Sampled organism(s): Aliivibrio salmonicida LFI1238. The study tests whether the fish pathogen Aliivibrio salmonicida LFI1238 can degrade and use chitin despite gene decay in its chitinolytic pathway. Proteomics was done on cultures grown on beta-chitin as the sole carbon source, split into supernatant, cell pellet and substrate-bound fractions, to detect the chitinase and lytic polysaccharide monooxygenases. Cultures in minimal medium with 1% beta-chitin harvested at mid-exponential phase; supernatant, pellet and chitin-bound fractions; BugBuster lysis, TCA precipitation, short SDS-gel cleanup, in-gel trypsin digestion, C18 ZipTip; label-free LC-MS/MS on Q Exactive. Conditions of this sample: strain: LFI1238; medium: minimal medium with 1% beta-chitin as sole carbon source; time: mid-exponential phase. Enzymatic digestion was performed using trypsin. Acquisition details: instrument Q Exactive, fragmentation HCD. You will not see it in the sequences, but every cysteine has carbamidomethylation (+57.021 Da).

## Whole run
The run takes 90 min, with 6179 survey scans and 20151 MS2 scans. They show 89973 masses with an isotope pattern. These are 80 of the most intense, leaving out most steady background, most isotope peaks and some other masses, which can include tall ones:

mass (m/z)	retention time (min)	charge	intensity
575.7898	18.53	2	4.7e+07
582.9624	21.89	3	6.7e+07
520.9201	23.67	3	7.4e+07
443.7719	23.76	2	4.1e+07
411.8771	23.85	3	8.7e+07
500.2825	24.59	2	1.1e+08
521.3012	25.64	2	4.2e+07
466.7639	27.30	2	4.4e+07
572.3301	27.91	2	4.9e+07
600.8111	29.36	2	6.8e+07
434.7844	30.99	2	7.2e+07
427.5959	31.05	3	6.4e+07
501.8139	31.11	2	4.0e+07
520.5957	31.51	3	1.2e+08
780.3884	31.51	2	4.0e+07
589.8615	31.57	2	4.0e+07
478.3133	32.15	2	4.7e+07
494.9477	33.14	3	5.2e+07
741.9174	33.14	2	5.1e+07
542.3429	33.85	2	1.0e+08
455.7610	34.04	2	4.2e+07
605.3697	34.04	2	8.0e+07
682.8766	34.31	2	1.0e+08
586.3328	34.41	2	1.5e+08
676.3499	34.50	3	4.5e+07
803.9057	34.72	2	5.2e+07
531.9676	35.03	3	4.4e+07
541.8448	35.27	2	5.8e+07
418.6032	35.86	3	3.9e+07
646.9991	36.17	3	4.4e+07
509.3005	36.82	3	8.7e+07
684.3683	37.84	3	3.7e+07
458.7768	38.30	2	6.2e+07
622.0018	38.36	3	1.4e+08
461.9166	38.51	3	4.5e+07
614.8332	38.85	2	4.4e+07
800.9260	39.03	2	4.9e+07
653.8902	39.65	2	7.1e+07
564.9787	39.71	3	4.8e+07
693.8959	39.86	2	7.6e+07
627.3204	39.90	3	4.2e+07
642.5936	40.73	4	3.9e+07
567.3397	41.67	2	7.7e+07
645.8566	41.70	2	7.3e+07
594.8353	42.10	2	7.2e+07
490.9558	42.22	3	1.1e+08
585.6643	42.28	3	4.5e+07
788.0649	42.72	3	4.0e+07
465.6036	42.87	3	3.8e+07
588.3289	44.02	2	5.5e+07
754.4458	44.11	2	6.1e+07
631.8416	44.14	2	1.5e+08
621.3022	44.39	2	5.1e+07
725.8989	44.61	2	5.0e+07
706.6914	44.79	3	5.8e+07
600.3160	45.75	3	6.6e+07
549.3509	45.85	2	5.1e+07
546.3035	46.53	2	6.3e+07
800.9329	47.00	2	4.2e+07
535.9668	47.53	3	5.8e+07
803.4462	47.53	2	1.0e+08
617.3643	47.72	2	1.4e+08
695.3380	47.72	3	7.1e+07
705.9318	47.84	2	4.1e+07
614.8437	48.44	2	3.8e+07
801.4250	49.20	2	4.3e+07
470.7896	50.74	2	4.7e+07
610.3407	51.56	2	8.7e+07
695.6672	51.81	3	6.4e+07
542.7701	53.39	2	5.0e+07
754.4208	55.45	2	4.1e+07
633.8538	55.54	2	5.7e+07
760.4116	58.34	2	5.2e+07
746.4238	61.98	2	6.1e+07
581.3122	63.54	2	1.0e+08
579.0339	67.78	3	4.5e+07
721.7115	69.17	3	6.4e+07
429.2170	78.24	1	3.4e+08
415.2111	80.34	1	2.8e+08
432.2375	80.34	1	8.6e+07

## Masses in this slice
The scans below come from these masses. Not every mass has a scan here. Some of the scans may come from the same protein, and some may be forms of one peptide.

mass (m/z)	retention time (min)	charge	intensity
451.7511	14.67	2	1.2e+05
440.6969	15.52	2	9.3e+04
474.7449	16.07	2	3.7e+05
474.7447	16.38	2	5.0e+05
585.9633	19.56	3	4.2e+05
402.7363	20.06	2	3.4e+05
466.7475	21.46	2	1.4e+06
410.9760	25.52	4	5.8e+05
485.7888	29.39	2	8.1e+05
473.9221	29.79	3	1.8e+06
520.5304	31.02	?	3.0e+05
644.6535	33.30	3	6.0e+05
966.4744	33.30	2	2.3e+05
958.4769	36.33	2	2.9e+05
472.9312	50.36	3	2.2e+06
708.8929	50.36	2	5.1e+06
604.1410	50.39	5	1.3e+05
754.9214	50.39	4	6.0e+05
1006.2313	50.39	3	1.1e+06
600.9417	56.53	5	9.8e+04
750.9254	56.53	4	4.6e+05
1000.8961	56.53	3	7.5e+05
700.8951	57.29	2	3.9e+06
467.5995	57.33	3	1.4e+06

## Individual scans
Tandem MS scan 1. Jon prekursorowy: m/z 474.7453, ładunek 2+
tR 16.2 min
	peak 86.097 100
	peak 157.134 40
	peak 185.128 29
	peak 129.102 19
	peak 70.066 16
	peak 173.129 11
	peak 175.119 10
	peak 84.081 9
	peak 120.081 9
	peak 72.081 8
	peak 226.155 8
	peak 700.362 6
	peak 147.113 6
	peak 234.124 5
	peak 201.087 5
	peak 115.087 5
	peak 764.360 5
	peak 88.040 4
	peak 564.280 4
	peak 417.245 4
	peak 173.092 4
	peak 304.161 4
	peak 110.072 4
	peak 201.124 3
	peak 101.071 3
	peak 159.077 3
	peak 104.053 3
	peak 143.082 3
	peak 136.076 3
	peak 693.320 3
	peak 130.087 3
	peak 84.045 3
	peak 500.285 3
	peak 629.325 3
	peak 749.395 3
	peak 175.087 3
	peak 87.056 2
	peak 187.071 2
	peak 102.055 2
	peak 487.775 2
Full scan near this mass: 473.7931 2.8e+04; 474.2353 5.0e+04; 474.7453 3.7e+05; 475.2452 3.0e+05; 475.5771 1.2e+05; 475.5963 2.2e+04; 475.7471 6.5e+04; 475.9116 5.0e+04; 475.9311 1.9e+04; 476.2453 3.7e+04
Top hit: LAAEM(ox)LER
Confidence: high
Other possibilities: n/a
What each peak is: 86.097 immonium L/I, 157.134 a2, 185.128 b2, 175.119 y1, 700.362 y6-CH4SO, 201.087 AE internal, 115.087 AA-CO internal, 764.360 y6, 564.280 y4, 417.245 y3, 173.092 AE-CO internal, 304.161 y2, 104.053 immonium M, 143.082 AA internal, 693.320 y5, 84.045 immonium E-H2O, 500.285 y4-CH4SO, 629.325 y5-CH4SO, 102.055 immonium E

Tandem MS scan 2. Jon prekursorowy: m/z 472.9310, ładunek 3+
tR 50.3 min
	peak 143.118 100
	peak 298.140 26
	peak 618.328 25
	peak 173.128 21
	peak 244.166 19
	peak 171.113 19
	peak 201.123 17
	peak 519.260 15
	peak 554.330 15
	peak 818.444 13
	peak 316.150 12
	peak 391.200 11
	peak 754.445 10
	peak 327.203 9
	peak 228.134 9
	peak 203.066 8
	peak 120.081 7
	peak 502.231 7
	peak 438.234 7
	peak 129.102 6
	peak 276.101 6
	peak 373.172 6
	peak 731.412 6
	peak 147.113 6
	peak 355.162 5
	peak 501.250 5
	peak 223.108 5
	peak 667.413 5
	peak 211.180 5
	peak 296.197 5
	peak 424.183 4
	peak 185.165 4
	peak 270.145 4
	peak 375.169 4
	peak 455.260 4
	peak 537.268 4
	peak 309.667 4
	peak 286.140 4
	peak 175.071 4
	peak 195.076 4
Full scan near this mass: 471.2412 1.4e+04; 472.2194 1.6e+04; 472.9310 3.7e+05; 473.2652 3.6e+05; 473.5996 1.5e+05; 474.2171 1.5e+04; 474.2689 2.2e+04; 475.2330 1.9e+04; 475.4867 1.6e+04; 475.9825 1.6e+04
Top hit: GIDSLLSIVQM(ox)PK
Confidence: high
Other possibilities: n/a
What each peak is: 143.118 a2, 298.140 IDS-H2O internal, 618.328 y5, 173.128 SL-CO internal, 244.166 y2, 171.113 b2, 201.123 SL internal, 519.260 y4, 554.330 y5-CH4SO, 818.444 y7, 316.150 IDS internal, 391.200 y3, 754.445 y7-CH4SO, 327.203 y3-CH4SO, 228.134 VQ internal, 203.066 DS internal, 502.231 y4-NH3, 129.102 y1-H2O, 276.101 QM(ox) internal, 373.172 b4, 731.412 y6, 147.113 y1, 355.162 b4-H2O, 501.250 y4-H2O, 667.413 y6-CH4SO, 375.169 VQM(ox) internal, 455.260 y4-CH4SO, 309.667 y5++, 286.140 b3, 175.071 DS-CO internal

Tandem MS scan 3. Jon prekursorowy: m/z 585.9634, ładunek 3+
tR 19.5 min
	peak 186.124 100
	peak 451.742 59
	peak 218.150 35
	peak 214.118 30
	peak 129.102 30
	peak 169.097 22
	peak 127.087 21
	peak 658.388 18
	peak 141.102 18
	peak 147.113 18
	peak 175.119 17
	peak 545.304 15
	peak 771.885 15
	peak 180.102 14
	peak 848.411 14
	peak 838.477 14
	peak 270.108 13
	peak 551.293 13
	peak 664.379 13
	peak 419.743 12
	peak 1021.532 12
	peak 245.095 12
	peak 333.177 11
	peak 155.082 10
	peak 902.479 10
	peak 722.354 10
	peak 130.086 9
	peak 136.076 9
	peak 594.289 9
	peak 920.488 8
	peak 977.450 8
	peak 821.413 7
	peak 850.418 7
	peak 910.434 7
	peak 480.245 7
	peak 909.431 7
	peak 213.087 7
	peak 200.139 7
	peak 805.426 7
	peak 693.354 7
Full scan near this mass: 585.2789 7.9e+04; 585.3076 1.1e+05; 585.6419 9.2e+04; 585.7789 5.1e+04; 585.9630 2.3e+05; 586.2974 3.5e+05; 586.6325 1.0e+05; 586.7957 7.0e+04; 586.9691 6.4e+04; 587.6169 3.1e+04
Top hit: NVVNNGHTVQVNFDAK
Confidence: high
Other possibilities: n/a
What each peak is: 186.124 a2, 451.742 y8-H2O++, 218.150 y2, 214.118 b2, 129.102 y1-H2O, 147.113 y1, 771.885 y14++, 1021.532 y9, 333.177 y3, 902.479 y8-H2O, 722.354 y13++, 130.086 y1-NH3, 594.289 y5, 920.488 y8, 821.413 y7, 480.245 y4, 200.139 y2-H2O, 693.354 y6

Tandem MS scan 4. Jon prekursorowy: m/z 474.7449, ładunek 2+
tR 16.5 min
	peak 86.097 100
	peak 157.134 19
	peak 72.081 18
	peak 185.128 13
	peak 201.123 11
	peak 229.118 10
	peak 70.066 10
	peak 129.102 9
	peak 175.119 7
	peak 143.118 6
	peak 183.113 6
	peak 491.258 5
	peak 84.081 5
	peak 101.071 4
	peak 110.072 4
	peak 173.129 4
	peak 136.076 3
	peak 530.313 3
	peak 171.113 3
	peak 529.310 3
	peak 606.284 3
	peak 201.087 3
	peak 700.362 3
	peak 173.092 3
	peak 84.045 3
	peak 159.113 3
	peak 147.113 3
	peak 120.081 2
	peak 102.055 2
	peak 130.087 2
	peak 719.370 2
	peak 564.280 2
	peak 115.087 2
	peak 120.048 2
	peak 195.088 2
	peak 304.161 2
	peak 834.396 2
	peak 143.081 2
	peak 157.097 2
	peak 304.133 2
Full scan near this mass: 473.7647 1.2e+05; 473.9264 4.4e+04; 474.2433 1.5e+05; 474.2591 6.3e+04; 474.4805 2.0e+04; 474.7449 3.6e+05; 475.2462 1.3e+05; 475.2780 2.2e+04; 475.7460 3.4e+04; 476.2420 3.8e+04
Top hit: LDLDTQSR picked at isotope +1
Confidence: fairly high
Other possibilities: LAAEM(ox)LER - very low
What each peak is, taking the likeliest candidate: 86.097 immonium L/I, 201.123 a2, 229.118 b2, 175.119 y1, 491.258 y4, 101.071 immonium Q, 606.284 y5, 84.045 immonium Q-NH3, 719.370 y6, 834.396 y7

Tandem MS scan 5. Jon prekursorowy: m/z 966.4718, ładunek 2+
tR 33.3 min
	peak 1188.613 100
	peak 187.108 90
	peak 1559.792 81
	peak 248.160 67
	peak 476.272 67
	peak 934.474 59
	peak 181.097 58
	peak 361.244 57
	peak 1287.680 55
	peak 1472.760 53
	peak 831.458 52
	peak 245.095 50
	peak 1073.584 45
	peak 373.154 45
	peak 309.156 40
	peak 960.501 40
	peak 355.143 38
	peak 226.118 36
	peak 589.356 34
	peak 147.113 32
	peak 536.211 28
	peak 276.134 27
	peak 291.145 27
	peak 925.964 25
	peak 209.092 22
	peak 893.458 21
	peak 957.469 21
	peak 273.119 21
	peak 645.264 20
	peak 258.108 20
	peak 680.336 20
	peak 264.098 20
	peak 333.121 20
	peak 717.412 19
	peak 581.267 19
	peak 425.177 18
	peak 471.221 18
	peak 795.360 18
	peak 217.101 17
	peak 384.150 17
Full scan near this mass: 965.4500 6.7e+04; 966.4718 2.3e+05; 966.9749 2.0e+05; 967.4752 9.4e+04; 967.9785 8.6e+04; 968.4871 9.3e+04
Top hit: M(ox)PQSGQVDLENQLDLTK
Confidence: high
Other possibilities: n/a
What each peak is: 1188.613 y10, 1559.792 y14, 248.160 y2, 476.272 y4, 934.474 p-CH4SO++, 181.097 b2-CH4SO, 361.244 y3, 1287.680 y11, 1472.760 y13, 831.458 y7, 245.095 b2, 1073.584 y9, 373.154 b3, 309.156 b3-CH4SO, 960.501 y8, 355.143 b3-H2O, 226.118 PQ internal, 589.356 y5, 147.113 y1, 957.469 p-H2O++, 273.119 QSG internal, 645.264 b6, 680.336 b7-CH4SO, 717.412 y6, 581.267 b6-CH4SO, 471.221 NQLD internal, 795.360 b8-CH4SO, 217.101 a2

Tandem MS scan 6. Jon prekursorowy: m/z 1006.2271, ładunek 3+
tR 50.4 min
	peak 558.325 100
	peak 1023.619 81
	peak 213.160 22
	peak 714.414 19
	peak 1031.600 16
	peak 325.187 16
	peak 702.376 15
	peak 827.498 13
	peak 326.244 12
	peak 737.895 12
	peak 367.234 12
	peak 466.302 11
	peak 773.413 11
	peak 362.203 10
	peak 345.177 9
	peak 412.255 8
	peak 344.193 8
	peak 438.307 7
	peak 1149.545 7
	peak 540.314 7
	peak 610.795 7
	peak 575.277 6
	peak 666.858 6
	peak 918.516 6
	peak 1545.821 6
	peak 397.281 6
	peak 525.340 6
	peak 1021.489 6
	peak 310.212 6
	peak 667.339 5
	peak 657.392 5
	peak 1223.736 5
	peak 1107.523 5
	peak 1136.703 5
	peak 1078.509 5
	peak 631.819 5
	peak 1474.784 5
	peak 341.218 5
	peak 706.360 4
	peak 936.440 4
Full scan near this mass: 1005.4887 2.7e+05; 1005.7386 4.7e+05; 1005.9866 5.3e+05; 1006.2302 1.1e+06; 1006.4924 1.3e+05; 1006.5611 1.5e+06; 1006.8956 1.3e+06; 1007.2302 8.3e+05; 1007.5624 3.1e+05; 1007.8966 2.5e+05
Top hit: VIIAGAGGAAHLPGM(ox)AAAFTSIPVLGVPVQSK
Confidence: high
Other possibilities: n/a
What each peak is: 558.325 y5, 1023.619 y10, 213.160 b2, 714.414 y7, 1031.600 b12, 325.187 PVQ internal, 702.376 b16++, 827.498 y8, 326.244 b3, 737.895 b17++, 367.234 PVLG internal, 466.302 PVLGV internal, 773.413 b18++, 362.203 y3, 345.177 y3-NH3, 344.193 y3-H2O, 540.314 y5-H2O, 666.858 b15++, 918.516 b11, 1545.821 b18, 397.281 b4, 525.340 b6, 310.212 IPV internal, 657.392 y6, 1223.736 y12, 1136.703 y11, 1474.784 b17

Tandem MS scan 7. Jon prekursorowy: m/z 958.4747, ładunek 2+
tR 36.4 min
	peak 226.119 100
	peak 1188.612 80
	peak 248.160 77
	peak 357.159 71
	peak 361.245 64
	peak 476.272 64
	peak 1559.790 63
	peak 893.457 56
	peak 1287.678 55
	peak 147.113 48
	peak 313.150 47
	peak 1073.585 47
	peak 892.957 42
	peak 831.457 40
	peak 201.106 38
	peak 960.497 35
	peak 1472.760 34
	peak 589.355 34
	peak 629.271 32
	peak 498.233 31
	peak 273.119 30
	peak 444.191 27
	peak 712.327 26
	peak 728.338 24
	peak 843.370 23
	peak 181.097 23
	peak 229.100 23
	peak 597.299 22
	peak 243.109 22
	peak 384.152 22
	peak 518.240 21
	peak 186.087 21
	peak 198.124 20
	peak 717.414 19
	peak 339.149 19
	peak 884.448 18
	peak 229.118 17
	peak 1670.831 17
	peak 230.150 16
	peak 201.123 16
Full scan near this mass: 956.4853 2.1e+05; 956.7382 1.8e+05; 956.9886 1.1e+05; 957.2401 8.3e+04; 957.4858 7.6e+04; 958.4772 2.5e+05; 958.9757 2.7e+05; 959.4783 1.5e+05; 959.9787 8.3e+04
Relative to scan 5, this peptide measures about 15.99 Da lighter. The peaks in common include that scan's y6, y7, y8, y9, y10, y11, y13 and y14. Moved by the same mass: that scan's b2 to 229.100, b3 to 357.159, b6 to 629.271.
Top hit: MPQSGQVDLENQLDLTK
Confidence: high
Other possibilities: n/a
What each peak is: 226.119 PQ internal, 1188.612 y10, 248.160 y2, 357.159 b3, 361.245 y3, 476.272 y4, 1559.790 y14, 893.457 y16++ M+1, 1287.678 y11, 147.113 y1, 313.150 PQS internal, 1073.585 y9, 892.957 y16++, 831.457 y7, 201.106 a2, 960.497 y8, 1472.760 y13, 589.355 y5, 629.271 b6, 498.233 PQSGQ internal, 273.119 QSG internal, 444.191 b4, 728.338 b7, 843.370 b8, 229.100 b2, 597.299 PQSGQV internal, 243.109 NQ internal, 186.087 GQ internal, 198.124 PQ-CO internal, 717.414 y6, 339.149 b3-H2O, 884.448 y16-NH3++, 229.118 DL internal, 1670.831 y15-NH3, 230.150 y2-H2O, 201.123 DL-CO internal

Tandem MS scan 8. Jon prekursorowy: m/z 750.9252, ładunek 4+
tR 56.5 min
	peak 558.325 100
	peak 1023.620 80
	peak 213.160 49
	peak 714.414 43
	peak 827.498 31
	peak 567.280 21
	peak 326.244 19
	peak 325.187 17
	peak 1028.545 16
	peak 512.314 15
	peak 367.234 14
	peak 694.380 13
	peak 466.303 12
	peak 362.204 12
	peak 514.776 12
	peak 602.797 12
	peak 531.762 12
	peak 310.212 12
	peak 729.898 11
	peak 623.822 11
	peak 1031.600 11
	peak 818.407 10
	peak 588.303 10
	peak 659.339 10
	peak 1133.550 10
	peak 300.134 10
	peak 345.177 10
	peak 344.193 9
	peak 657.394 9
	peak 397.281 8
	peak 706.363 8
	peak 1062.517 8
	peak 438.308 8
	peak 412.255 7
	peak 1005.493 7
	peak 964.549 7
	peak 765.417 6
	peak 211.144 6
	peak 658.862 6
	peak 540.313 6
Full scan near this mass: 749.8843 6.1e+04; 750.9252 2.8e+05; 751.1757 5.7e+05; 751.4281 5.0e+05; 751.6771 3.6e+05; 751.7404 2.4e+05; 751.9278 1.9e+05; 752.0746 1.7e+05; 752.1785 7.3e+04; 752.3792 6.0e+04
Relative to scan 6, the neutral mass is about 15.99 Da lighter. The peaks in common include that scan's b4, b12, y3, y5, y6, y7, y8 and y10. Moved by the same mass, divided by the ion's charge: that scan's b15++ to 658.862, b16++ to 694.380, b17++ to 729.898, b18++ to 765.417.
Top hit: VIIAGAGGAAHLPGMAAAFTSIPVLGVPVQSK
Confidence: fairly high
Other possibilities: n/a
What each peak is: 558.325 y5, 1023.620 y10, 213.160 b2, 714.414 y7, 827.498 y8, 326.244 b3, 325.187 PVQ internal, 512.314 y10++, 367.234 PVLG internal, 694.380 b16++, 466.303 PVLGV internal, 362.204 y3, 310.212 IPV internal, 729.898 b17++, 1031.600 b12, 345.177 y3-NH3, 344.193 y3-H2O, 657.394 y6, 397.281 b4, 765.417 b18++, 211.144 LP internal, 658.862 b15++, 540.313 y5-H2O

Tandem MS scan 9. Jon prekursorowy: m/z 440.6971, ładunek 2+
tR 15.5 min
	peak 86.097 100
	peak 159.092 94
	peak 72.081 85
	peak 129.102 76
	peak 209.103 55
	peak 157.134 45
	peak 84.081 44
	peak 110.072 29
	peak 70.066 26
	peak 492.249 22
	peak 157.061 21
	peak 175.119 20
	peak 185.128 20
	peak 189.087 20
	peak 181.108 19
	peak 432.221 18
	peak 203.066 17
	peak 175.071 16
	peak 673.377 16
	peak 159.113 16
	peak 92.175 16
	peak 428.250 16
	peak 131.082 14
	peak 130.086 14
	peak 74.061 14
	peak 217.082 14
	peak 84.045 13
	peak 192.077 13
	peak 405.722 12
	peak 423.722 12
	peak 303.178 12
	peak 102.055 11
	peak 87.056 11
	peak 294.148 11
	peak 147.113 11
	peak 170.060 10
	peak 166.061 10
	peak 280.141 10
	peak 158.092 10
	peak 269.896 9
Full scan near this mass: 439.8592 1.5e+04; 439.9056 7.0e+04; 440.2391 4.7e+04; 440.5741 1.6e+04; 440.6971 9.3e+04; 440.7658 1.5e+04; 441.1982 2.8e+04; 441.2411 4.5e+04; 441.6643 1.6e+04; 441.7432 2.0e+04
Top hit: SDWPTM(ox)K
Confidence: high
Other possibilities: n/a
What each peak is: 159.092 immonium W, 129.102 y1-H2O, 84.081 immonium K-NH3, 70.066 immonium P, 492.249 y4, 203.066 b2, 175.071 a2, 428.250 y4-CH4SO, 130.086 y1-NH3, 74.061 immonium T, 294.148 y2, 147.113 y1

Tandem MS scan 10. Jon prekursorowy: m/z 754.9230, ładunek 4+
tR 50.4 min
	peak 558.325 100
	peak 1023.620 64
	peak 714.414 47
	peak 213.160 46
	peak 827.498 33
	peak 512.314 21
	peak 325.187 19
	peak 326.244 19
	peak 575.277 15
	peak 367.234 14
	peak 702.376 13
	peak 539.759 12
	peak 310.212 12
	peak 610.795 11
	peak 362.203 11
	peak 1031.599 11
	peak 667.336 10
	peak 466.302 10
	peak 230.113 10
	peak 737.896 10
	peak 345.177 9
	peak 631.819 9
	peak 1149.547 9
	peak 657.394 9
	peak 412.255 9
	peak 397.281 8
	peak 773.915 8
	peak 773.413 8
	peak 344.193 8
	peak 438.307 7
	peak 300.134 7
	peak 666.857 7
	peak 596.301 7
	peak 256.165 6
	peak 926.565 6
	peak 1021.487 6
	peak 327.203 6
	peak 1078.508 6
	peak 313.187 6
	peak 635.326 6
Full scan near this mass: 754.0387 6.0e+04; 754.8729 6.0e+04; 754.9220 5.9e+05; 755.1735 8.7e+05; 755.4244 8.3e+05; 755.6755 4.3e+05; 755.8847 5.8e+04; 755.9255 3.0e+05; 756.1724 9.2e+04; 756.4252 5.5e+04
Same neutral mass as scan 6, at another charge and at about the same time. Shared peaks include scan 6's b17++, b18++, y3, y5, y6, y7, y8 and y10.
Top hit: VIIAGAGGAAHLPGM(ox)AAAFTSIPVLGVPVQSK
Confidence: fairly high
Other possibilities: n/a
What each peak is: 558.325 y5, 1023.620 y10, 714.414 y7, 213.160 b2, 827.498 y8, 512.314 y10++, 325.187 PVQ internal, 326.244 b3, 367.234 PVLG internal, 702.376 b16++, 310.212 IPV internal, 362.203 y3, 1031.599 b12, 466.302 PVLGV internal, 737.896 b17++, 345.177 y3-NH3, 657.394 y6, 397.281 b4, 773.915 b18++ M+1, 773.413 b18++, 344.193 y3-H2O, 666.857 b15++, 926.565 y9, 313.187 IAGA internal

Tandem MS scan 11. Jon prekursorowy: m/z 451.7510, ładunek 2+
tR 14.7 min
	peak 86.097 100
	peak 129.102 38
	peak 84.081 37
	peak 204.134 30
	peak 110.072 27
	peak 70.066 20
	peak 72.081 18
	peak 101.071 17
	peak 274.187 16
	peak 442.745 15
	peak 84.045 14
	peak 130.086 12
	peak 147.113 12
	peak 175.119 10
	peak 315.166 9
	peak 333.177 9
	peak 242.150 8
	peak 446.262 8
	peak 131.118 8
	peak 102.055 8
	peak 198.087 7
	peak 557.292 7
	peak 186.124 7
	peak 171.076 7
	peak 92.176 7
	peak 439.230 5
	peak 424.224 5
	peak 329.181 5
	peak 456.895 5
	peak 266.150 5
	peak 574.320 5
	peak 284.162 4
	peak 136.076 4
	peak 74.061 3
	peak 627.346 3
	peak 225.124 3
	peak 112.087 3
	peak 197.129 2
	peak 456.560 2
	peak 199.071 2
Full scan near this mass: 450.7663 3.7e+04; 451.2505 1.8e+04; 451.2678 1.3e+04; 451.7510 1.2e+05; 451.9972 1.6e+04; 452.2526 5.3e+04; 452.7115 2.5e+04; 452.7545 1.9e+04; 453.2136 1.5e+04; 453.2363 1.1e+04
Top hit: QSIQIEGK
Confidence: high
Other possibilities: n/a
What each peak is: 86.097 immonium L/I, 129.102 y1-H2O, 84.081 immonium K-NH3, 204.134 y2, 101.071 a1, 442.745 p-H2O++, 84.045 immonium E-H2O, 130.086 y1-NH3, 147.113 y1, 315.166 y3-H2O, 333.177 y3, 242.150 IQ internal, 446.262 y4, 102.055 immonium E, 198.087 b2-H2O, 557.292 y5-NH3, 186.124 y2-H2O, 439.230 b4-H2O, 329.181 b3, 574.320 y5, 199.071 b2-NH3

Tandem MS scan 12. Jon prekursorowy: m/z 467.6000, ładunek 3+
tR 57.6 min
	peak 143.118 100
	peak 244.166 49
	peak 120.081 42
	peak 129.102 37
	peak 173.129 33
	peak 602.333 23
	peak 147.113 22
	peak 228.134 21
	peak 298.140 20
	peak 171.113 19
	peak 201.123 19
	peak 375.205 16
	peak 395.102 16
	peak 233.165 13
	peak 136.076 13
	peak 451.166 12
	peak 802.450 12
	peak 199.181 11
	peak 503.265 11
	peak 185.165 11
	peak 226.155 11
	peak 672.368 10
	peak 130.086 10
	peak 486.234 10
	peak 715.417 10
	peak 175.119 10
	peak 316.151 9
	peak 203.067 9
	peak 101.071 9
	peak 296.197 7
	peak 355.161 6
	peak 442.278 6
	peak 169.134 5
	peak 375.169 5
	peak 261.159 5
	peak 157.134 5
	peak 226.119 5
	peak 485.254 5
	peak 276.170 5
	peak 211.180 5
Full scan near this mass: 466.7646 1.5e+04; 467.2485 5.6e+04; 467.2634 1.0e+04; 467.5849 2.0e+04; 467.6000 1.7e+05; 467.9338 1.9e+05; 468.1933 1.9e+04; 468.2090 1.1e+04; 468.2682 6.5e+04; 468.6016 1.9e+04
Against scan 2, the neutral mass is about 15.99 Da lighter. The peaks in common include scan 2's b2, y1 and y2. Moved by the same mass: scan 2's y3 to 375.205, y4 to 503.265, y5 to 602.333, y6 to 715.417, y7 to 802.450.
Top hit: GIDSLLSIVQMPK
Confidence: high
Other possibilities: n/a
What each peak is: 143.118 a2, 244.166 y2, 129.102 y1-H2O, 173.129 SL-CO internal, 602.333 y5, 147.113 y1, 228.134 VQ internal, 298.140 IDS-H2O internal, 171.113 b2, 201.123 SL internal, 375.205 y3, 802.450 y7, 503.265 y4, 226.155 y2-H2O, 130.086 y1-NH3, 486.234 y4-NH3, 715.417 y6, 316.151 IDS internal, 203.067 DS internal, 101.071 immonium Q, 355.161 b4-H2O, 485.254 y4-H2O

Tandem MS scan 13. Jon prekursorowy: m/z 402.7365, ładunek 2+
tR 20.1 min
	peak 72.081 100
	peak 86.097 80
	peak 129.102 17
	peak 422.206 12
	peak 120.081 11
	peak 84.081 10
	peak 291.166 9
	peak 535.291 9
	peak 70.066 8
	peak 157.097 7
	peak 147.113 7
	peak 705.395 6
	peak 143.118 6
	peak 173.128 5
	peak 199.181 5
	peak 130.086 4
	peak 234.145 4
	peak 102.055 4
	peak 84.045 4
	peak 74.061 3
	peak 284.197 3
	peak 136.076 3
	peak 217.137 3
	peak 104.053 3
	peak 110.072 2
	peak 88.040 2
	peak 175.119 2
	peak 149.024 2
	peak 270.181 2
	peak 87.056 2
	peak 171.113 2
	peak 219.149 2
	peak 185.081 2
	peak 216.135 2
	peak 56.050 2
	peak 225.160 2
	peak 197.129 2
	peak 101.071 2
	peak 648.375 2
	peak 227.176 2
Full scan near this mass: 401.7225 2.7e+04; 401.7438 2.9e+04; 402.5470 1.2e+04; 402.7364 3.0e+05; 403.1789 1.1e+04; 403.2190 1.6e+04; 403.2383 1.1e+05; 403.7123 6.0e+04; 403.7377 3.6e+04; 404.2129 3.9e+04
Top hit: VGIIMGSK
Confidence: high
Other possibilities: n/a
What each peak is: 72.081 immonium V, 86.097 immonium L/I, 129.102 a2, 422.206 y4, 84.081 immonium K-NH3, 291.166 y3, 535.291 y5, 157.097 b2, 147.113 y1, 705.395 y7, 143.118 GI-CO internal, 199.181 II-CO internal, 130.086 y1-NH3, 234.145 y2, 284.197 GII internal, 104.053 immonium M, 270.181 b3, 171.113 GI internal, 216.135 y2-H2O, 648.375 y6, 227.176 II internal

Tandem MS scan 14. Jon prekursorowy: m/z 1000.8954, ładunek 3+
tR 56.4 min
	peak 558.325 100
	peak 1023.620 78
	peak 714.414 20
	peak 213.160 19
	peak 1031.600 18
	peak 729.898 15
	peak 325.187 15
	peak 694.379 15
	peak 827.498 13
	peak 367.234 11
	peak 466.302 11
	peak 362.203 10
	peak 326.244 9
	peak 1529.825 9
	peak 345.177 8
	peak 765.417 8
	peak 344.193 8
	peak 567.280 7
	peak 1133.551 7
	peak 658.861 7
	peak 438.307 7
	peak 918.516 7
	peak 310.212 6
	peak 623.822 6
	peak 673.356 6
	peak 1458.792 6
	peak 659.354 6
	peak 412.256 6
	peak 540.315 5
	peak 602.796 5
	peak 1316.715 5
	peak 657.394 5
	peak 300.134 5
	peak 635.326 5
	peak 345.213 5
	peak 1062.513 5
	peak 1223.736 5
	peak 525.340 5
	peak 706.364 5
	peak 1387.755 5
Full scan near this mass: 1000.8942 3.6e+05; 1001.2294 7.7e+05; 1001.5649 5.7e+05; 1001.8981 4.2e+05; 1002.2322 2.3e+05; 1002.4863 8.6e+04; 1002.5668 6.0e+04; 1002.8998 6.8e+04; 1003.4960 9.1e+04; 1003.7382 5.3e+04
The same neutral mass as scan 8, in a different charge state and at about the same time. The peaks in common include scan 8's b17++, b18++, y3, y5, y6, y7, y8 and y10.
Top hit: VIIAGAGGAAHLPGMAAAFTSIPVLGVPVQSK
Confidence: high
Other possibilities: n/a
What each peak is: 558.325 y5, 1023.620 y10, 714.414 y7, 213.160 b2, 1031.600 b12, 729.898 b17++, 325.187 PVQ internal, 694.379 b16++, 827.498 y8, 367.234 PVLG internal, 466.302 PVLGV internal, 362.203 y3, 326.244 b3, 1529.825 b18, 345.177 y3-NH3, 765.417 b18++, 344.193 y3-H2O, 658.861 b15++, 918.516 b11, 310.212 IPV internal, 1458.792 b17, 540.315 y5-H2O, 1316.715 b15, 657.394 y6, 1223.736 y12, 525.340 b6, 1387.755 b16

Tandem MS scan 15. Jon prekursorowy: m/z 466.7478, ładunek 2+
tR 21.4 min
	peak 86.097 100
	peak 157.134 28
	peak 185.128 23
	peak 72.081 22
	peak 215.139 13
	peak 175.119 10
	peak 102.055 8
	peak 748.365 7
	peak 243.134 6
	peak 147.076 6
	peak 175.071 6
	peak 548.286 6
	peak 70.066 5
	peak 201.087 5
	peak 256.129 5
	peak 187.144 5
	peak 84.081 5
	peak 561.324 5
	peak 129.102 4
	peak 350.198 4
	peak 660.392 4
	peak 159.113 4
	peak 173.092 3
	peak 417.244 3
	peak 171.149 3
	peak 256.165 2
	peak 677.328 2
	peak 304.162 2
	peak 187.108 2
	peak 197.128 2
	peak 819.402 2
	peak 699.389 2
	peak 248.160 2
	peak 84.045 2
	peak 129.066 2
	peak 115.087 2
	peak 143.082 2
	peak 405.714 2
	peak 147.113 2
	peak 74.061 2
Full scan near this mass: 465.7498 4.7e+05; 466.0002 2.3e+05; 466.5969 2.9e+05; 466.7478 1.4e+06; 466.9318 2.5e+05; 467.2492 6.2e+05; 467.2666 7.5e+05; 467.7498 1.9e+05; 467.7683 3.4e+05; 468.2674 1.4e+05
Relative to scan 1, the neutral mass is about 16.00 Da lighter. The peaks in common include scan 1's b2, y1, y2 and y3. Shifted by that mass: scan 1's y4 to 548.286, y5 to 677.328, y6 to 748.365.
Top hit: LAAEMLER
Confidence: high
Other possibilities: n/a
What each peak is: 86.097 immonium L/I, 157.134 a2, 185.128 b2, 215.139 LE-CO internal, 175.119 y1, 102.055 immonium E, 748.365 y6, 243.134 LE internal, 548.286 y4, 201.087 AE internal, 173.092 AE-CO internal, 417.244 y3, 256.165 b3, 677.328 y5, 304.162 y2, 819.402 y7, 84.045 immonium E-H2O, 115.087 AA-CO internal, 143.082 AA internal

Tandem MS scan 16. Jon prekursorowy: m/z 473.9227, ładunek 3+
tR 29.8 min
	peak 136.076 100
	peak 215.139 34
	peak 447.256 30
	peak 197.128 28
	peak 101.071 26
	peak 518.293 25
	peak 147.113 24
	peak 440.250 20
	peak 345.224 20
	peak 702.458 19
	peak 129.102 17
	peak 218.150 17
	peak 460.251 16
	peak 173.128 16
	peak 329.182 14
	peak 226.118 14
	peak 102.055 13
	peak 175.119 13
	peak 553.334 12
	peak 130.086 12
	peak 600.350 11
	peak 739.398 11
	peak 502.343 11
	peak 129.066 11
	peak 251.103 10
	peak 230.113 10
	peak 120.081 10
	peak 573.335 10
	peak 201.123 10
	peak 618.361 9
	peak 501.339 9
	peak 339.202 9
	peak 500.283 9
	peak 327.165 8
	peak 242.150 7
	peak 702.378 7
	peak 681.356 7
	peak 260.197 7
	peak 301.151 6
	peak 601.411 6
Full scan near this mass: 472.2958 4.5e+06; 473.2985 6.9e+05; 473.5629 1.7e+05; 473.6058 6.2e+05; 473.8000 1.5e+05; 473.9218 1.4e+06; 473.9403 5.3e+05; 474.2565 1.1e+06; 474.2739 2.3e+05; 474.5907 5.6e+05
Top hit: TPQLLADYATQAK
Confidence: high
Other possibilities: n/a
What each peak is: 136.076 immonium Y, 447.256 y4, 101.071 immonium Q, 518.293 y5, 147.113 y1, 440.250 b4, 129.102 y1-H2O, 218.150 y2, 329.182 y3-NH3, 226.118 PQ internal, 553.334 b5, 130.086 y1-NH3, 739.398 b7, 230.113 TQ internal, 201.123 y2-NH3, 339.202 PQL internal, 500.283 y5-H2O, 327.165 b3, 242.150 QL internal, 681.356 y6, 301.151 ATQ internal

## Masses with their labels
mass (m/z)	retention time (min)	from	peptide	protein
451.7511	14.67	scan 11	QSIQIEGK	cah
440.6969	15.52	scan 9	SDWPTM(ox)K	purE
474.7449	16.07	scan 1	LAAEM(ox)LER	purE
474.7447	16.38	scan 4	LDLDTQSR picked at isotope +1	secB
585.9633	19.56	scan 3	NVVNNGHTVQVNFDAK	cah
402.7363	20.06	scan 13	VGIIMGSK	purE
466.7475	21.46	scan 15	LAAEMLER	purE
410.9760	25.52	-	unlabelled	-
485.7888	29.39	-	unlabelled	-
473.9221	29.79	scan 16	TPQLLADYATQAK	purE
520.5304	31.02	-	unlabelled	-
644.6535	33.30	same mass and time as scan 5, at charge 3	M(ox)PQSGQVDLENQLDLTK	cah
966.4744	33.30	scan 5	M(ox)PQSGQVDLENQLDLTK	cah
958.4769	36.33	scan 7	MPQSGQVDLENQLDLTK	cah
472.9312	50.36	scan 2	GIDSLLSIVQM(ox)PK	purE
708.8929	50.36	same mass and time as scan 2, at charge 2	GIDSLLSIVQM(ox)PK	purE
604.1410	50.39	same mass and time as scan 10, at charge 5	VIIAGAGGAAHLPGM(ox)AAAFTSIPVLGVPVQSK	purE
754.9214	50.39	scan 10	VIIAGAGGAAHLPGM(ox)AAAFTSIPVLGVPVQSK	purE
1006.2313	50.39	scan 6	VIIAGAGGAAHLPGM(ox)AAAFTSIPVLGVPVQSK	purE
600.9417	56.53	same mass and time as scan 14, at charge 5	VIIAGAGGAAHLPGMAAAFTSIPVLGVPVQSK	purE
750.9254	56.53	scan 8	VIIAGAGGAAHLPGMAAAFTSIPVLGVPVQSK	purE
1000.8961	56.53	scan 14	VIIAGAGGAAHLPGMAAAFTSIPVLGVPVQSK	purE
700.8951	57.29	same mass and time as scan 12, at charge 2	GIDSLLSIVQMPK	purE
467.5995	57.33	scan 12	GIDSLLSIVQMPK	purE

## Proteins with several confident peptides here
- Scans 1, 2, 6, 8, 9, 10, 12, 13, 14, 15 and 16: 6 peptides of N5-carboxyaminoimidazole ribonucleotide mutase (purE, B6EP27). These scans cover residues 20-42, 57-69, 75-106 and 110-122 of its 178 residues.
- Scans 3, 5, 7 and 11: 3 peptides of Carbonic anhydrase (cah, B6EIU7). These scans cover residues 72-95 and 155-171 of its 235 residues.